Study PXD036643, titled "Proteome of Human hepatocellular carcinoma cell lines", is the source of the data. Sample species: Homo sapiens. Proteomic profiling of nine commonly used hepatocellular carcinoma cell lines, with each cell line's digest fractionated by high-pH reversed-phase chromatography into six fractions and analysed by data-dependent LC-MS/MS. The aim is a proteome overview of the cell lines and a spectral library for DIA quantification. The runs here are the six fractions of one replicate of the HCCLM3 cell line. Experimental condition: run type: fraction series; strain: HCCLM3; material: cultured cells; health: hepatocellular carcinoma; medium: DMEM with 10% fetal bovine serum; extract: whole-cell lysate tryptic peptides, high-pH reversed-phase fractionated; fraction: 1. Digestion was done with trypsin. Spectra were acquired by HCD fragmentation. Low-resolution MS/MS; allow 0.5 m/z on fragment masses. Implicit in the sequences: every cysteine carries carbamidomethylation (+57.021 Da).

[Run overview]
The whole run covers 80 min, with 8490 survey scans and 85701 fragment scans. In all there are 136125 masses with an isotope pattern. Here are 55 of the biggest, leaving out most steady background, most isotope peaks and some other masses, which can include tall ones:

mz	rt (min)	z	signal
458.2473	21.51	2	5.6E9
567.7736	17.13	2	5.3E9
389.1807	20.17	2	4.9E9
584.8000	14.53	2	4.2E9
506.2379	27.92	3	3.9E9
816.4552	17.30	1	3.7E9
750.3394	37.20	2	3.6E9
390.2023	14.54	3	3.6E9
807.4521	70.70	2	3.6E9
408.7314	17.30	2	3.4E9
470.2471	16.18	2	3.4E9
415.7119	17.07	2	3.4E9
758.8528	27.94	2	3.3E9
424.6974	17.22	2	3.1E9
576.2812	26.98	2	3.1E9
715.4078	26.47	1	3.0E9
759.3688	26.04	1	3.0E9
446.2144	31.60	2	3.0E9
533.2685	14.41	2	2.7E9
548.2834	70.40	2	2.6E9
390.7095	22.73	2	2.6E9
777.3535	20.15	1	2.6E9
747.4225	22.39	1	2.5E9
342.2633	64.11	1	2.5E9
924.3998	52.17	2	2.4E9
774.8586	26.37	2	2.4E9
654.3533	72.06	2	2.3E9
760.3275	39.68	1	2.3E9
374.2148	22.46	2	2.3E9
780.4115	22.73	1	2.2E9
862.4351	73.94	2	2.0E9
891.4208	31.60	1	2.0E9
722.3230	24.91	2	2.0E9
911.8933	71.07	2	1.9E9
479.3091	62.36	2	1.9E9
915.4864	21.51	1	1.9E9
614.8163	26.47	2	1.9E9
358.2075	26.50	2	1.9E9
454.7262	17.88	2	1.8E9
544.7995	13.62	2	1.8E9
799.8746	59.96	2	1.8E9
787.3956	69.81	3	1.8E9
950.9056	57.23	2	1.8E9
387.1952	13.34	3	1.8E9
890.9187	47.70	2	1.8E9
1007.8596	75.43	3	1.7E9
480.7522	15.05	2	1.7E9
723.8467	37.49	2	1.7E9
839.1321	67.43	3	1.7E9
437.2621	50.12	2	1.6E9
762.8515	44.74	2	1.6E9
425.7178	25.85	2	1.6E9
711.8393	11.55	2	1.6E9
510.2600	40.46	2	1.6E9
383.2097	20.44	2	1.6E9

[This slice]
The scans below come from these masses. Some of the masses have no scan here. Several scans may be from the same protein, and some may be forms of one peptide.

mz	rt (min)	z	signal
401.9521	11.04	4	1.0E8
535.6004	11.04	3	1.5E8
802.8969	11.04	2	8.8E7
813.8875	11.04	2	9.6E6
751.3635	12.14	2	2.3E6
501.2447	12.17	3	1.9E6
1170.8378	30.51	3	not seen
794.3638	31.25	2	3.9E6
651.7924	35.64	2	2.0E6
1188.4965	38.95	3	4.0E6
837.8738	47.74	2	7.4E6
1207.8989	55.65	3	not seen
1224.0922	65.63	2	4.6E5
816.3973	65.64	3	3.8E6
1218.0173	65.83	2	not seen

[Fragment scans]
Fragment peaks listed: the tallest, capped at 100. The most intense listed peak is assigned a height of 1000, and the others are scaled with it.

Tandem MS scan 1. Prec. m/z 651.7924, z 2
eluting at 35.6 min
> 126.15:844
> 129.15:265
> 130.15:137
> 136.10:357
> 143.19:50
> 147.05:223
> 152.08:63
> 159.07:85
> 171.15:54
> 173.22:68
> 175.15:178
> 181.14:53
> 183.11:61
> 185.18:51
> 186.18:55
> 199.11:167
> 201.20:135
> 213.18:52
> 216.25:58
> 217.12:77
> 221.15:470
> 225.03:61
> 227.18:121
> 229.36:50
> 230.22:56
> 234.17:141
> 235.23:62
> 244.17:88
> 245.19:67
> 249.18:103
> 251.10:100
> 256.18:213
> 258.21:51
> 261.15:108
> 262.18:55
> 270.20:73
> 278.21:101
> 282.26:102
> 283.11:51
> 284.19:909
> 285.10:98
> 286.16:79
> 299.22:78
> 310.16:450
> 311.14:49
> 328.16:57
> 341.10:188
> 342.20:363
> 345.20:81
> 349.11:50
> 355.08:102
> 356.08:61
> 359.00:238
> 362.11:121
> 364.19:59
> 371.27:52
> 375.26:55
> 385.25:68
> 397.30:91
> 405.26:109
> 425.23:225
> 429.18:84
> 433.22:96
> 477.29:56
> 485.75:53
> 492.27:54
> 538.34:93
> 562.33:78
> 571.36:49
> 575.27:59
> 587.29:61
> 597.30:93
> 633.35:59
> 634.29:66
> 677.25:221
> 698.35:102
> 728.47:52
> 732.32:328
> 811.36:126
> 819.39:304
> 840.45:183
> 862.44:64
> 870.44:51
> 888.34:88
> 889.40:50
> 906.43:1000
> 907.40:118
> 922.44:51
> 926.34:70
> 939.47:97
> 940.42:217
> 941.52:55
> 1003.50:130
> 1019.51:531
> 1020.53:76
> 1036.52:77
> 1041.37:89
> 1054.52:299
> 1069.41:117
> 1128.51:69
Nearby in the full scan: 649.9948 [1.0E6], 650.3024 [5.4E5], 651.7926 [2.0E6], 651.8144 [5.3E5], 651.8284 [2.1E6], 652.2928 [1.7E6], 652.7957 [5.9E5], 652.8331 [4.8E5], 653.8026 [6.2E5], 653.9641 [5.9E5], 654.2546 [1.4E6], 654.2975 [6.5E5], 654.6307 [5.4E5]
First choice: TFDQLTPDESK and a sodium ion in place of a proton (+21.982 Da), position not fixed by the fragments
How sure: 40%
Other contenders: anything else [60%]
Peaks accounted for:
m/z 129.15: y1-H2O
m/z 147.05: y1
m/z 217.12: y2-NH3
m/z 221.15: a2
m/z 234.17: y2
m/z 249.18: b2
m/z 299.22: y5 2+
m/z 364.19: b3
m/z 385.25: y3
m/z 492.27: b4
m/z 587.29: b5-H2O
m/z 597.30: y5
m/z 698.35: y6
m/z 811.36: y7
m/z 922.44: y8-NH3
m/z 939.47: y8
m/z 1036.52: y9-H2O
m/z 1054.52: y9
m/z 1069.41: b9
m/z 1128.51: a10

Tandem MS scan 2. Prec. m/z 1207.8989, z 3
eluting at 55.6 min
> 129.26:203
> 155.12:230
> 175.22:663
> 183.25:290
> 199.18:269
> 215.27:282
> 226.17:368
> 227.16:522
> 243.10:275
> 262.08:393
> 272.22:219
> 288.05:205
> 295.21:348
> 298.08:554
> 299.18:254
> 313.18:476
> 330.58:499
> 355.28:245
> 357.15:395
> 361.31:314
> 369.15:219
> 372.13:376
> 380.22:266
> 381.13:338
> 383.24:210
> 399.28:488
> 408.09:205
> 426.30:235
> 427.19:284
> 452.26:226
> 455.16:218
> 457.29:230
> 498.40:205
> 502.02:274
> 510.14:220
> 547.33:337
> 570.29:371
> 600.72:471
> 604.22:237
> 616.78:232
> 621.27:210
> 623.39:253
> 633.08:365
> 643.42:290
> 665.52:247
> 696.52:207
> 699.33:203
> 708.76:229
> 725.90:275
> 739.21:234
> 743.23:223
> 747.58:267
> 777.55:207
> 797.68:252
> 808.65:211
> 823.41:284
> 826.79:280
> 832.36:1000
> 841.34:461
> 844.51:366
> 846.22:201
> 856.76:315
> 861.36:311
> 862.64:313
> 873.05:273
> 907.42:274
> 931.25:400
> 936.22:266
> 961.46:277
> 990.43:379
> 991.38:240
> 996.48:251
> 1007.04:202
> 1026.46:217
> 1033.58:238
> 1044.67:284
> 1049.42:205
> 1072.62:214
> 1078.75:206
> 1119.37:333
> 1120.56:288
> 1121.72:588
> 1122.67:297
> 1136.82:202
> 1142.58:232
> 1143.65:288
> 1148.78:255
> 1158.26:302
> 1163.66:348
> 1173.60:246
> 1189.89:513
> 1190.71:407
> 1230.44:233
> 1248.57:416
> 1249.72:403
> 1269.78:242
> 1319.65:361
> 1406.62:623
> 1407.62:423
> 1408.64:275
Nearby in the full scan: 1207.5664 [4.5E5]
First choice: IEEAPEATPQPSQPGPSSPISLSAEEENAEGEVSR as its M+2 isotope
How sure: 98%
Peaks accounted for:
m/z 175.22: y1
m/z 243.10: b2
m/z 262.08: y2
m/z 361.31: y3
m/z 372.13: b3
m/z 547.33: y5
m/z 823.41: b8-H2O
m/z 841.34: b8
m/z 861.36: y8
m/z 990.43: y9
m/z 991.38: y9 iso1
m/z 1044.67: y20 2+
m/z 1049.42: b10-NH3
m/z 1119.37: y10
m/z 1120.56: y10 iso1
m/z 1121.72: y22 2+
m/z 1163.66: b11
m/z 1248.57: y11
m/z 1249.72: y11 iso1
m/z 1319.65: y12
m/z 1406.62: y13
m/z 1407.62: y13 iso1

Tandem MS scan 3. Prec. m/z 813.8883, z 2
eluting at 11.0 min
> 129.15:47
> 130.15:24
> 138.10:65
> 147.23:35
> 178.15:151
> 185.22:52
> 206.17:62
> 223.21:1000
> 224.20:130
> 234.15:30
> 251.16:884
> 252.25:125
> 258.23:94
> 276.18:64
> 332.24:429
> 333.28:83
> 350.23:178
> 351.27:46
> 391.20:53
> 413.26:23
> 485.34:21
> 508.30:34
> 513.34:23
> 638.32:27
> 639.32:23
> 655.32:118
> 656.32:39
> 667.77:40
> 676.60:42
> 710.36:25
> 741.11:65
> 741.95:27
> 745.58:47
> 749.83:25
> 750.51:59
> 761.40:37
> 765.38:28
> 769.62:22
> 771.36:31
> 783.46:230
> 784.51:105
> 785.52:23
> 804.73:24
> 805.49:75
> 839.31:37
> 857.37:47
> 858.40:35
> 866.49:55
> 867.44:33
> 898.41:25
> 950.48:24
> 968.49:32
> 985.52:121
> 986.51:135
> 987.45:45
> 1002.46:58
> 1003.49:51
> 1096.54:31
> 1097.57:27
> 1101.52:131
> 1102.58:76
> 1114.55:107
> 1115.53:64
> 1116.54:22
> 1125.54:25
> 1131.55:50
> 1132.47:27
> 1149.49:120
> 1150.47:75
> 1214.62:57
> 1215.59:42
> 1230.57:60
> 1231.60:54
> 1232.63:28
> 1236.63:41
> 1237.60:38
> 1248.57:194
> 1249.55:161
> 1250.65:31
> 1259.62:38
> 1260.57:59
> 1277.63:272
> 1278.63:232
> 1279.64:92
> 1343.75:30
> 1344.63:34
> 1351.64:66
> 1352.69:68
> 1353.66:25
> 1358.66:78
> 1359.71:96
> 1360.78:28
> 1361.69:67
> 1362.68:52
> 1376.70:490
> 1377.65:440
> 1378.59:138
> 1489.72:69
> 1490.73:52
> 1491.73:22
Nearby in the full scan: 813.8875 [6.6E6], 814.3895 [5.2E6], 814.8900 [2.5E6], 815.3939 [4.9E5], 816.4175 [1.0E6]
First choice: HLVYESDKNKDEK with a sodium ion in place of a proton (+21.982 Da) (unlocalised)
How sure: 90%
Peaks accounted for:
m/z 129.15: y1-H2O
m/z 147.23: y1
m/z 223.21: a2
m/z 251.16: b2
m/z 258.23: y2-H2O
m/z 276.18: y2
m/z 332.24: b3-H2O
m/z 350.23: b3
m/z 351.27: b3 iso1
m/z 391.20: y3
m/z 485.34: a4
m/z 513.34: b4
m/z 761.40: y6
m/z 866.49: b7
m/z 867.44: b7 iso1
m/z 898.41: y7
m/z 968.49: y8-NH3
m/z 985.52: y8
m/z 1096.54: y9-H2O
m/z 1114.55: y9
m/z 1115.53: y9 iso1
m/z 1236.63: b10
m/z 1237.60: b10 iso1
m/z 1259.62: y10-H2O
m/z 1260.57: y10-NH3
m/z 1277.63: y10
m/z 1278.63: y10 iso1
m/z 1351.64: b11
m/z 1352.69: b11 iso1
m/z 1358.66: y11-H2O
m/z 1359.71: y11-NH3
m/z 1360.78: y11-NH3 iso1
m/z 1376.70: y11
m/z 1377.65: y11 iso1
m/z 1489.72: y12
m/z 1490.73: y12 iso1

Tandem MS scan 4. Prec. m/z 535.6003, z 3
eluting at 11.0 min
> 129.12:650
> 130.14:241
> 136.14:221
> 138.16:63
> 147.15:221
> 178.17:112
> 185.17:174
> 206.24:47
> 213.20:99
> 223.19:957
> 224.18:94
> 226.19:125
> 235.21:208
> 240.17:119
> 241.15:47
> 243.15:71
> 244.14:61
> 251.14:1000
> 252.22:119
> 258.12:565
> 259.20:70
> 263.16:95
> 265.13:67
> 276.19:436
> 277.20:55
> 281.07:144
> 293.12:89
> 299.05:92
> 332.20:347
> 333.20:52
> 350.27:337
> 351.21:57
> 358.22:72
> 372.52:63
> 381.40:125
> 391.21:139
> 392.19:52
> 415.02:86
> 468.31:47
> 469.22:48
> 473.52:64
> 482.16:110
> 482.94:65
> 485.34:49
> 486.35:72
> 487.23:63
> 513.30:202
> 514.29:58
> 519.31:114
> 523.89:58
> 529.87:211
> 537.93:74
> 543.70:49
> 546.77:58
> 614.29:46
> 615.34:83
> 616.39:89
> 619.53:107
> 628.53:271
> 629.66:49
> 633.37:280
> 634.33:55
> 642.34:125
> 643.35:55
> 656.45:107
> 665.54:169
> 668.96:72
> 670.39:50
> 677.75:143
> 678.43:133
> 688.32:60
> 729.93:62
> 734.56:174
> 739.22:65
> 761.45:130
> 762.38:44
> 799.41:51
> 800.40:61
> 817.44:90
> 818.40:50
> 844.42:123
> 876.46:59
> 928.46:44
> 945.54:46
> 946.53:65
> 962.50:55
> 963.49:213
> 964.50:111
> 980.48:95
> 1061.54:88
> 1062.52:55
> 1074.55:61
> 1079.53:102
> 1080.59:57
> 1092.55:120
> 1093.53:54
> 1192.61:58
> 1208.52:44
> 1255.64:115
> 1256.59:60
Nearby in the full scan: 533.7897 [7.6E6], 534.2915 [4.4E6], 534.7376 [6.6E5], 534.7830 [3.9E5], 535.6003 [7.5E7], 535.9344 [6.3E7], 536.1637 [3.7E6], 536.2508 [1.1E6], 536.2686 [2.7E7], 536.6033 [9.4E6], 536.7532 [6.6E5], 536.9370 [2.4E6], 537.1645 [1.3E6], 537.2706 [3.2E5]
Compared with scan 3, this peptide measures about 21.98 Da lighter. Shared peaks include that scan's b2, b3, b4, y1, y2, y3 and y6. Moved by the same mass: scan 3's b7 to 844.42, y7 to 876.46, y8 to 963.49, y9 to 1092.55, y10 to 1255.64.
First choice: HLVYESDKNKDEK
How sure: 99%
Peaks accounted for:
m/z 129.12: y1-H2O
m/z 136.14: Y immonium
m/z 147.15: y1
m/z 223.19: a2
m/z 251.14: b2
m/z 276.19: y2
m/z 293.12: y7 3+
m/z 332.20: b3-H2O
m/z 350.27: b3
m/z 351.21: b3 iso1
m/z 381.40: y6 2+
m/z 391.21: y3
m/z 392.19: y3 iso1
m/z 482.16: y8 2+
m/z 485.34: a4
m/z 513.30: b4
m/z 514.29: b4 iso1
m/z 519.31: y4
m/z 529.87: prec-H2O 3+
m/z 543.70: b9 2+
m/z 546.77: y9 2+
m/z 615.34: y5-H2O
m/z 616.39: y5-NH3
m/z 628.53: y10 2+
m/z 633.37: y5
m/z 634.33: y5 iso1
m/z 642.34: b5
m/z 643.35: b5 iso1
m/z 656.45: b11-H2O 2+
m/z 665.54: b11 2+
m/z 677.75: y11 2+
m/z 729.93: b12 2+
m/z 734.56: y12 2+
m/z 761.45: y6
m/z 762.38: y6 iso1
m/z 844.42: b7
m/z 876.46: y7
m/z 945.54: y8-H2O
m/z 963.49: y8
m/z 964.50: y8 iso1
m/z 1074.55: y9-H2O
m/z 1092.55: y9
m/z 1093.53: y9 iso1
m/z 1255.64: y10
m/z 1256.59: y10 iso1

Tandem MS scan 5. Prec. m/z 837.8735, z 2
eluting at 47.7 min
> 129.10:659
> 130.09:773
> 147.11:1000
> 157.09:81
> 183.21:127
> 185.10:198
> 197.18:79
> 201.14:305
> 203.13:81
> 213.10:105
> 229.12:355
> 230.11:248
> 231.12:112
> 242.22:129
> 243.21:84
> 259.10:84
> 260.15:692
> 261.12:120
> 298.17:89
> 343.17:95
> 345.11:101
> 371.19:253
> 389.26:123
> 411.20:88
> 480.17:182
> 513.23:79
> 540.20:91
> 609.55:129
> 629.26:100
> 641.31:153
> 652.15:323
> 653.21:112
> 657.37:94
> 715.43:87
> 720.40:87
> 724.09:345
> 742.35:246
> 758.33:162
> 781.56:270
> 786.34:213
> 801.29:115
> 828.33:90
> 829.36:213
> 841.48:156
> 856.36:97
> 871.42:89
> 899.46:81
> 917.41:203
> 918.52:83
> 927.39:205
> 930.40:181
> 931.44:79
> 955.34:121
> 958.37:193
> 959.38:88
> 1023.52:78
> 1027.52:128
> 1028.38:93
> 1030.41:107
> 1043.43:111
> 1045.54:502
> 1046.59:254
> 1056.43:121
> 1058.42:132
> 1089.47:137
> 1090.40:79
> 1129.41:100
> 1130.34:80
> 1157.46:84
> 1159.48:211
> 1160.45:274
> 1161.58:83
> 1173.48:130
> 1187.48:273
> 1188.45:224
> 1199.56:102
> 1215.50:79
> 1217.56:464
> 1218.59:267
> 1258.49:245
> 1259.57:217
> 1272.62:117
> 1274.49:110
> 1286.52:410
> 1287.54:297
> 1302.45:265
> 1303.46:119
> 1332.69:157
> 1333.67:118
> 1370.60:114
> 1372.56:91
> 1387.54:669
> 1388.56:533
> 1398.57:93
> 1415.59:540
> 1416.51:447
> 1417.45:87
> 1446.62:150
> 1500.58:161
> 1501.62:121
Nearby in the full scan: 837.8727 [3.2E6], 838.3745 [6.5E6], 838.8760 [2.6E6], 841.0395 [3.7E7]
First choice: IDNDGDGFVTTEELK with a sodium ion in place of a proton (+21.982 Da); the site is not settled
How sure: 90%
Peaks accounted for:
m/z 129.10: y1-H2O
m/z 130.09: y1-NH3
m/z 147.11: y1
m/z 201.14: a2
m/z 229.12: b2
m/z 242.22: y2-H2O
m/z 260.15: y2
m/z 343.17: b3
m/z 371.19: y3-H2O
m/z 389.26: y3
m/z 652.15: b6
m/z 653.21: b6 iso1
m/z 720.40: y6
m/z 724.09: y13 2+
m/z 781.56: y14 2+
m/z 856.36: b8
m/z 927.39: a9
m/z 955.34: b9
m/z 1023.52: y9
m/z 1056.43: b10
m/z 1157.46: b11
m/z 1160.45: y10
m/z 1161.58: y10 iso1
m/z 1199.56: y11-H2O
m/z 1217.56: y11
m/z 1218.59: y11 iso1
m/z 1258.49: a12
m/z 1286.52: b12
m/z 1287.54: b12 iso1
m/z 1332.69: y12
m/z 1333.67: y12 iso1
m/z 1398.57: b13-NH3
m/z 1415.59: b13
m/z 1416.51: b13 iso1
m/z 1446.62: y13

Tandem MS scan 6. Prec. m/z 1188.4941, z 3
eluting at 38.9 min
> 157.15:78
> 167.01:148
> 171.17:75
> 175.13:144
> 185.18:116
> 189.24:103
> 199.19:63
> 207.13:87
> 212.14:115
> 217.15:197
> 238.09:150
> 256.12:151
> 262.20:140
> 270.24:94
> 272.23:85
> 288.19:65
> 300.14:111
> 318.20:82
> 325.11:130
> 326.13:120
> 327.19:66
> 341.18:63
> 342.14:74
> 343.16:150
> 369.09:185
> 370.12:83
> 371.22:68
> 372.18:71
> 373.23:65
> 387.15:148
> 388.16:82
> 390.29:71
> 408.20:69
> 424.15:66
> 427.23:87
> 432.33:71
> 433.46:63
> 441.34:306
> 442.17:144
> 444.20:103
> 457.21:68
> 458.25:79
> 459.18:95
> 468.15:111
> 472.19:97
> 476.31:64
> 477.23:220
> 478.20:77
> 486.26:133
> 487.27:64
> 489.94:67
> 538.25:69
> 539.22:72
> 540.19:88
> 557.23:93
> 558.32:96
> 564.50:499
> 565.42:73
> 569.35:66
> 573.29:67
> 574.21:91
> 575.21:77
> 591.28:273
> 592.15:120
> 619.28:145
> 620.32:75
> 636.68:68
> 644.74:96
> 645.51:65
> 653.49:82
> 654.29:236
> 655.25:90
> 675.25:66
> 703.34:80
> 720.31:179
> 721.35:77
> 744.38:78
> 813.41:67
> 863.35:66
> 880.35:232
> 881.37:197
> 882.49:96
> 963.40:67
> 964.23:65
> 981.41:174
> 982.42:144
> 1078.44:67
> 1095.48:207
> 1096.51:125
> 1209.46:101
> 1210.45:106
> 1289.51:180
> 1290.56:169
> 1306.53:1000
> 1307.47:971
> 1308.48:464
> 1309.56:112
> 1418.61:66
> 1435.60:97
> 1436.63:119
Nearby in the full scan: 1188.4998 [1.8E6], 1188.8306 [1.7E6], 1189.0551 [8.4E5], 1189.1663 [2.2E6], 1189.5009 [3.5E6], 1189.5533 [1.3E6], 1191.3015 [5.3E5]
First choice: SETSVANGSQSESSVSTPSASFEPN[Deamidated]NTCENSQSR
How sure: 45%
Other contenders: SETSVANGSQSESSVSTPSASFEPNN[Deamidated]TCENSQSR [30%]; SETSVAN[Deamidated]GSQSESSVSTPSASFEPNNTCENSQSR [10%]; anything else [15%]
Localization is not certain.
Fragments explained for the first candidate:
m/z 157.15: y1-H2O
m/z 175.13: y1
m/z 217.15: b2
m/z 262.20: y2
m/z 300.14: b3-H2O
m/z 318.20: b3
m/z 372.18: y3-H2O
m/z 387.15: b4-H2O
m/z 390.29: y3
m/z 459.18: y4-H2O
m/z 477.23: y4
m/z 478.20: y4 iso1
m/z 486.26: b5-H2O
m/z 557.23: b6-H2O
m/z 573.29: y5-H2O
m/z 574.21: y5-NH3
m/z 591.28: y5
m/z 592.15: y5 iso1
m/z 654.29: y11 2+
m/z 703.34: y6-NH3
m/z 720.31: y6
m/z 721.35: y6 iso1
m/z 863.35: y7-NH3
m/z 880.35: y7
m/z 981.41: y8
m/z 1078.44: y9-NH3
m/z 1095.48: y9
m/z 1096.51: y9 iso1
m/z 1210.45: y10
m/z 1289.51: y11-H2O
m/z 1290.56: y11-H2O iso1
m/z 1418.61: y12-H2O
m/z 1436.63: y12

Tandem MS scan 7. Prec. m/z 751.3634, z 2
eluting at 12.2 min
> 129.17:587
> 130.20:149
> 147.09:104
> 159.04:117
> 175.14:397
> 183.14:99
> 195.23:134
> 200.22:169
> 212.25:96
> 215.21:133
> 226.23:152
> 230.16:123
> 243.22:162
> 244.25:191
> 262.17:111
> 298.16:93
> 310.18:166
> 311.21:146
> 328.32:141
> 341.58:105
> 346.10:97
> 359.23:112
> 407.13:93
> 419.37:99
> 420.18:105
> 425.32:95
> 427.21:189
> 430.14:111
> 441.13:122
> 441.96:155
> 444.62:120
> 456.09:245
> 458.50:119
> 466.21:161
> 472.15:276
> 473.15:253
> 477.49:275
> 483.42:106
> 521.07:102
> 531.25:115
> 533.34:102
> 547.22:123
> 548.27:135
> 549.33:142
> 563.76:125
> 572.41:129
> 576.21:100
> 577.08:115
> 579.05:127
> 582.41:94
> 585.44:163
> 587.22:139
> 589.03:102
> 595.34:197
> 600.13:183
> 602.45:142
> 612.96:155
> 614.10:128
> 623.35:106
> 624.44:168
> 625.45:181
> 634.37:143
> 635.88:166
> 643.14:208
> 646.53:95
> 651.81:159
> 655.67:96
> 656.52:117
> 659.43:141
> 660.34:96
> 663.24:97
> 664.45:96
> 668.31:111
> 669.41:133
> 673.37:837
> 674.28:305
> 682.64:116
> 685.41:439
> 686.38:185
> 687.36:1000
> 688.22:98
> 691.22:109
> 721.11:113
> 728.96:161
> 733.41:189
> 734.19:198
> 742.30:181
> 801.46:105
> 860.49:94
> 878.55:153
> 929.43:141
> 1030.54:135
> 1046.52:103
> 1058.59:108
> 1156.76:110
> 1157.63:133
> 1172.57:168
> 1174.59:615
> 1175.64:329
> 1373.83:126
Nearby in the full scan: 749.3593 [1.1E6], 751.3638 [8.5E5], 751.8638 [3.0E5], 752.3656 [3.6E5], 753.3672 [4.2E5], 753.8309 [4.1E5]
First choice: KAQPAQPADEPAEK + a sodium ion in place of a proton (+21.982 Da) (site open)
How sure: 90%
Peaks accounted for:
m/z 129.17: y1-H2O
m/z 147.09: y1
m/z 183.14: b2-NH3
m/z 200.22: b2
m/z 310.18: b3-H2O
m/z 328.32: b3
m/z 425.32: b4
m/z 595.34: y5
m/z 624.44: b6
m/z 687.36: y13 2+
m/z 742.30: prec-H2O 2+
m/z 878.55: y8
m/z 1058.59: b10
m/z 1174.59: y11
m/z 1175.64: y11 iso1
m/z 1373.83: y13

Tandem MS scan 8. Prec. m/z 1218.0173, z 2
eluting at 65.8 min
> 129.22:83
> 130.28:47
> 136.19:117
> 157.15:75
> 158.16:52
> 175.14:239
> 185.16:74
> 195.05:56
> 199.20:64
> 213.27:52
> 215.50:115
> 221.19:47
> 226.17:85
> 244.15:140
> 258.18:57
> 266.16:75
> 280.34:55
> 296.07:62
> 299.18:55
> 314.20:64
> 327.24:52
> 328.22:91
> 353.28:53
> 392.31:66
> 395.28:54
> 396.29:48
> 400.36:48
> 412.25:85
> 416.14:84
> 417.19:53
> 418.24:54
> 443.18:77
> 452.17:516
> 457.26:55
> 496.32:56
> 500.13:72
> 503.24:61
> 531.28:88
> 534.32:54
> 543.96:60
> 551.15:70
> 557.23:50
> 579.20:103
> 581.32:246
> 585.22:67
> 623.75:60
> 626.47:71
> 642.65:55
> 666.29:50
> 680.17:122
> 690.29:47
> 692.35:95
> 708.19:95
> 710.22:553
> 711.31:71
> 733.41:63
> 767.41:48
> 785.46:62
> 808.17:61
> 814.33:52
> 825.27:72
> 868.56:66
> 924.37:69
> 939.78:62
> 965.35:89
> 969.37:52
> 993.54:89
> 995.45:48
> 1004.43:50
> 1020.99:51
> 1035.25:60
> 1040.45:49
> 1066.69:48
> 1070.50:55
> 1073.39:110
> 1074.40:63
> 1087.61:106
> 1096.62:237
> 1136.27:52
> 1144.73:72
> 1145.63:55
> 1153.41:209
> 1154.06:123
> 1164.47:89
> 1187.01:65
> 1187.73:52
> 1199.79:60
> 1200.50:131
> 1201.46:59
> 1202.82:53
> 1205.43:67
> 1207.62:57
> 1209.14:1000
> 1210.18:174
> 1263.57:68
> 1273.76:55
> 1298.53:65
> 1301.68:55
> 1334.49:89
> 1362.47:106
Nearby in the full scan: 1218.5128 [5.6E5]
First choice: ENPSEEAQNLVEFTDEEGYGR + a sodium ion in place of a proton (+21.982 Da) (site open)
How sure: 90%
Peaks accounted for:
m/z 136.19: Y immonium
m/z 157.15: y1-H2O
m/z 175.14: y1
m/z 226.17: b2-H2O
m/z 244.15: b2
m/z 395.28: y3
m/z 452.17: y4
m/z 551.15: a5
m/z 579.20: b5
m/z 581.32: y5
m/z 680.17: a6
m/z 690.29: b6-H2O
m/z 692.35: y6-H2O
m/z 708.19: b6
m/z 710.22: y6
m/z 711.31: y6 iso1
m/z 825.27: y7
m/z 1073.39: y9
m/z 1074.40: y9 iso1
m/z 1087.61: y19-H2O 2+
m/z 1096.62: y19 2+
m/z 1153.41: y20 2+
m/z 1209.14: prec-H2O 2+
m/z 1334.49: a12
m/z 1362.47: b12

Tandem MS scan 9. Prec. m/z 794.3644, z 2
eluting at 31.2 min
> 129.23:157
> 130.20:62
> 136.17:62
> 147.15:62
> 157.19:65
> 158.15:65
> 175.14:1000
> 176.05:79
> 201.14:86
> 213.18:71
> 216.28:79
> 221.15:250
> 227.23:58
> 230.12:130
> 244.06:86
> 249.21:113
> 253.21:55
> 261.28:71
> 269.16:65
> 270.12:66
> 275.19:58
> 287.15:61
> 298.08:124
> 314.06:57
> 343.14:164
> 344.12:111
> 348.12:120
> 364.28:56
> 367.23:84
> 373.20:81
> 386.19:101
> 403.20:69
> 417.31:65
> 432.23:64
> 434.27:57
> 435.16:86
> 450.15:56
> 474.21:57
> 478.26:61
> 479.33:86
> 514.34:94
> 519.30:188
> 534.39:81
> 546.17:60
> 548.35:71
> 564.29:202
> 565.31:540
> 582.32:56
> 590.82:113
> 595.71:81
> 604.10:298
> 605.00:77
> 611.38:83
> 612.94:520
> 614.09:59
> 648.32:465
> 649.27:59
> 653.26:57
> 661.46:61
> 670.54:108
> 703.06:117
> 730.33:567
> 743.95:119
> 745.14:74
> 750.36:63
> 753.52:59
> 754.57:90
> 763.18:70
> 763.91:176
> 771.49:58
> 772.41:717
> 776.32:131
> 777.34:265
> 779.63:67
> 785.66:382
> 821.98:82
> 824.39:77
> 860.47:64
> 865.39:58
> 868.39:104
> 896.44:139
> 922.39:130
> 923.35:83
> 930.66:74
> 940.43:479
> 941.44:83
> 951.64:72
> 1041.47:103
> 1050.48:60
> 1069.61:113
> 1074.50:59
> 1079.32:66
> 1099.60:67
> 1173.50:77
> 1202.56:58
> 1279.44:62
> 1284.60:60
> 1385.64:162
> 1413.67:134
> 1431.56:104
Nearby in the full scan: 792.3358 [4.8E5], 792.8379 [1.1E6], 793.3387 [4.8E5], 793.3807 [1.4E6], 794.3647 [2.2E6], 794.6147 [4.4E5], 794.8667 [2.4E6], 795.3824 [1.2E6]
First choice: TFDQLTPDESKER + a sodium ion in place of a proton (+21.982 Da) (site open)
How sure: 90%
Peaks accounted for:
m/z 157.19: y1-H2O
m/z 175.14: y1
m/z 221.15: a2
m/z 249.21: b2
m/z 287.15: y2-NH3
m/z 373.20: y6-H2O 2+
m/z 386.19: b3
m/z 432.23: y3
m/z 514.34: b4
m/z 519.30: y4
m/z 648.32: y5
m/z 649.27: y5 iso1
m/z 670.54: y11 2+
m/z 743.95: y12 2+
m/z 785.66: prec-H2O 2+
m/z 860.47: y7
m/z 922.39: b8-H2O
m/z 940.43: b8
m/z 941.44: b8 iso1
m/z 1041.47: a9
m/z 1069.61: b9
m/z 1074.50: y9
m/z 1202.56: y10
m/z 1284.60: b11
m/z 1385.64: a12
m/z 1413.67: b12

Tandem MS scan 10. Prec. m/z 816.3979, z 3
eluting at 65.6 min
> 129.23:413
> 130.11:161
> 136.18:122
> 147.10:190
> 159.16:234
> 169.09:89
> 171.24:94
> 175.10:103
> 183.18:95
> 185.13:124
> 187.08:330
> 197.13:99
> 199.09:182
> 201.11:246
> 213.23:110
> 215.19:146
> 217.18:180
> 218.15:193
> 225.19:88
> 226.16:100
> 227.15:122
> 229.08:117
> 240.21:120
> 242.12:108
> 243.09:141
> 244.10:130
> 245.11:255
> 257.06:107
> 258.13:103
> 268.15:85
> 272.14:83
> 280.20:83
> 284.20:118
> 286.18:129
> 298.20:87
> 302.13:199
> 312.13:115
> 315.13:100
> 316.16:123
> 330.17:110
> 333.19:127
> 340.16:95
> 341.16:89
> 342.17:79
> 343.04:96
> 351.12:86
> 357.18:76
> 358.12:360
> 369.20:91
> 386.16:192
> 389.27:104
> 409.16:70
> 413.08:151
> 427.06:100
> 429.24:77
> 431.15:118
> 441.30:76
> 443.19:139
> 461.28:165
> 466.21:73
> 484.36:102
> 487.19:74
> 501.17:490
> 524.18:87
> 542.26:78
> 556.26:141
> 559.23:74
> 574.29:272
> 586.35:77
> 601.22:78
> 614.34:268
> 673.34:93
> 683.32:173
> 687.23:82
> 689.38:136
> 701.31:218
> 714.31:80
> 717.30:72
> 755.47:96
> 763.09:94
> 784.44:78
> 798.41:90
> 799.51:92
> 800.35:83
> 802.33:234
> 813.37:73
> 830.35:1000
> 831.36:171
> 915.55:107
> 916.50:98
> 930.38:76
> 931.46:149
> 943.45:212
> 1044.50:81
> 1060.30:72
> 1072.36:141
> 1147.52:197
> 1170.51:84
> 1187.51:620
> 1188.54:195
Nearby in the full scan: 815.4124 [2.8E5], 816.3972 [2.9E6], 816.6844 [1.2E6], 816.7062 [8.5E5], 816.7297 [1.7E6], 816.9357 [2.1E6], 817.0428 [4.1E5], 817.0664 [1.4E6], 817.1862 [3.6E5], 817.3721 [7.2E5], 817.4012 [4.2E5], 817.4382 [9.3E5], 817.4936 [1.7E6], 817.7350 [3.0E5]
First choice: RNDDISELEDLSELEDLKDAK
How sure: 99%
Peaks accounted for:
m/z 129.23: a1 or y1-H2O
m/z 136.18: b2 2+
m/z 147.10: y1
m/z 201.11: y2-NH3
m/z 218.15: y2
m/z 315.13: y3-H2O
m/z 316.16: y3-NH3
m/z 333.19: y3
m/z 351.12: b6 2+
m/z 358.12: a3
m/z 386.16: b3
m/z 461.28: y4
m/z 466.21: y8 2+
m/z 501.17: b4
m/z 574.29: y5 or y10 2+
m/z 614.34: b5
m/z 673.34: a6
m/z 683.32: b6-H2O
m/z 689.38: y6
m/z 701.31: b6
m/z 802.33: a7
m/z 813.37: b7-NH3
m/z 830.35: b7
m/z 831.36: b7 iso1
m/z 931.46: y8
m/z 943.45: b8
m/z 1044.50: a9
m/z 1147.52: y10
m/z 1187.51: b10
m/z 1188.54: b10 iso1

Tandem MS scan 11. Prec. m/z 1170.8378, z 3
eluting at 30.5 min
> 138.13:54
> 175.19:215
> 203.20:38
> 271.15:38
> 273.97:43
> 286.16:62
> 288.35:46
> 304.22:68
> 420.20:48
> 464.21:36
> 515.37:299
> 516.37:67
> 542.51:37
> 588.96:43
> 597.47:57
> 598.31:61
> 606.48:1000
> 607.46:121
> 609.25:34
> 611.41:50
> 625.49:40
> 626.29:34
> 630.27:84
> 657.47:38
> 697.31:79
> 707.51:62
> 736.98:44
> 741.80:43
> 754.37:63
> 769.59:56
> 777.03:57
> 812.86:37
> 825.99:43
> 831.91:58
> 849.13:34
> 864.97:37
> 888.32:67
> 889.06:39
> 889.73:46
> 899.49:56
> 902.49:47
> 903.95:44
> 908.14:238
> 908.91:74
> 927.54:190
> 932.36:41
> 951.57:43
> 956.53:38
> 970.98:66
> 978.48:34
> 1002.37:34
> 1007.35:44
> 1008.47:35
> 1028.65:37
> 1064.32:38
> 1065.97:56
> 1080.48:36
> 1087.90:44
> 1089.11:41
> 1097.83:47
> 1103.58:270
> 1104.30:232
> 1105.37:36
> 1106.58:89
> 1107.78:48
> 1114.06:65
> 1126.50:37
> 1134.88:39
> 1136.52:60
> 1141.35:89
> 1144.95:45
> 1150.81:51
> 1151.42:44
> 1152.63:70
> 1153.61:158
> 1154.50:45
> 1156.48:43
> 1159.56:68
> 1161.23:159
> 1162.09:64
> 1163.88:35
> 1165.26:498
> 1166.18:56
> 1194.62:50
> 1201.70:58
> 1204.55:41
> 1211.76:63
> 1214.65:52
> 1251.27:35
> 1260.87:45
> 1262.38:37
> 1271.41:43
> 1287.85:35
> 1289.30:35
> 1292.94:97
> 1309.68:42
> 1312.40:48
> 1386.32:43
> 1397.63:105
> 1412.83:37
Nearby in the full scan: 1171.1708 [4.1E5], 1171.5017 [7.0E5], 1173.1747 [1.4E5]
First choice: SDTATGGESAGHATSSQEPSGCSDQRPAEDLNIR and a sodium ion in place of a proton (+21.982 Da), position not fixed by the fragments
How sure: 40%
Other contenders: anything else [60%]
Peaks accounted for:
m/z 175.19: y1
m/z 203.20: b2
m/z 286.16: b3-H2O
m/z 288.35: y2
m/z 304.22: b3
m/z 515.37: y4
m/z 516.37: y4 iso1
m/z 606.48: y10 2+
m/z 630.27: y5
m/z 908.14: y16 2+
m/z 927.54: y8
m/z 956.53: b11
m/z 1103.58: y32 3+
m/z 1141.35: b24-H2O 2+
m/z 1194.62: y10-NH3
m/z 1211.76: y10
m/z 1214.65: b25 2+
m/z 1292.94: b26 2+
m/z 1309.68: y11-NH3

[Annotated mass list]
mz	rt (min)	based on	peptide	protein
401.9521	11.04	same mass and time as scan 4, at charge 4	HLVYESDKNKDEK	RCN1
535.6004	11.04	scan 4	HLVYESDKNKDEK	RCN1
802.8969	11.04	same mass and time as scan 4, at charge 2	HLVYESDKNKDEK	RCN1
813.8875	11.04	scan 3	HLVYESDKNKDEK, carrying a sodium ion in place of a proton (+21.982 Da) at an undetermined site	RCN1
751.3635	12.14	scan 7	KAQPAQPADEPAEK with a sodium ion in place of a proton (+21.982 Da); the site is not settled	PSMA1
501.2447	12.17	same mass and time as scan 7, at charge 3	KAQPAQPADEPAEK with a sodium ion in place of a proton (+21.982 Da); the site is not settled	PSMA1
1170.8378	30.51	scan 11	SDTATGGESAGHATSSQEPSGCSDQRPAEDLNIR, carrying a sodium ion in place of a proton (+21.982 Da) at an undetermined site (only a guess)	UBXN4, if the peptide is right
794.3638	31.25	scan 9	TFDQLTPDESKER + a sodium ion in place of a proton (+21.982 Da) (site open)	RCN1
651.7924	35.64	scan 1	TFDQLTPDESK with a sodium ion in place of a proton (+21.982 Da) (unlocalised) (only a guess)	RCN1, if the peptide is right
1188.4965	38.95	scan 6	SETSVANGSQSESSVSTPSASFEPN[Deamidated]NTCENSQSR (site uncertain)	UBXN4
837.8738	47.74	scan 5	IDNDGDGFVTTEELK, carrying a sodium ion in place of a proton (+21.982 Da) at an undetermined site	RCN1
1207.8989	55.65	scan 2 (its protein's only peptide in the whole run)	IEEAPEATPQPSQPGPSSPISLSAEEENAEGEVSR as its M+2 isotope	SMARCAD1 (rests on one peptide)
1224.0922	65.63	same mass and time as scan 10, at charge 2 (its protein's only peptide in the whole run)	RNDDISELEDLSELEDLKDAK	SMARCAD1 (rests on one peptide)
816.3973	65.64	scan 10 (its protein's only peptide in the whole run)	RNDDISELEDLSELEDLKDAK	SMARCAD1 (rests on one peptide)
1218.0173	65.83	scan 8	ENPSEEAQNLVEFTDEEGYGR with a sodium ion in place of a proton (+21.982 Da) (unlocalised)	SF3A3

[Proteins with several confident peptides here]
- Scans 2 and 10: 2 peptides of SWI/SNF-related matrix-associated actin-dependent regulator of chromatin subfamily A containing DEAD/H box 1 (SMARCAD1, Q9H4L7). These scans cover residues 17-51 and 141-161 of its 1026 residues.
- Scans 3, 4, 5 and 9: 3 peptides of Reticulocalbin-1 (RCN1, Q15293). These scans cover residues 71-83, 91-105 and 287-299 of its 331 residues. Scan 1 may belong here too.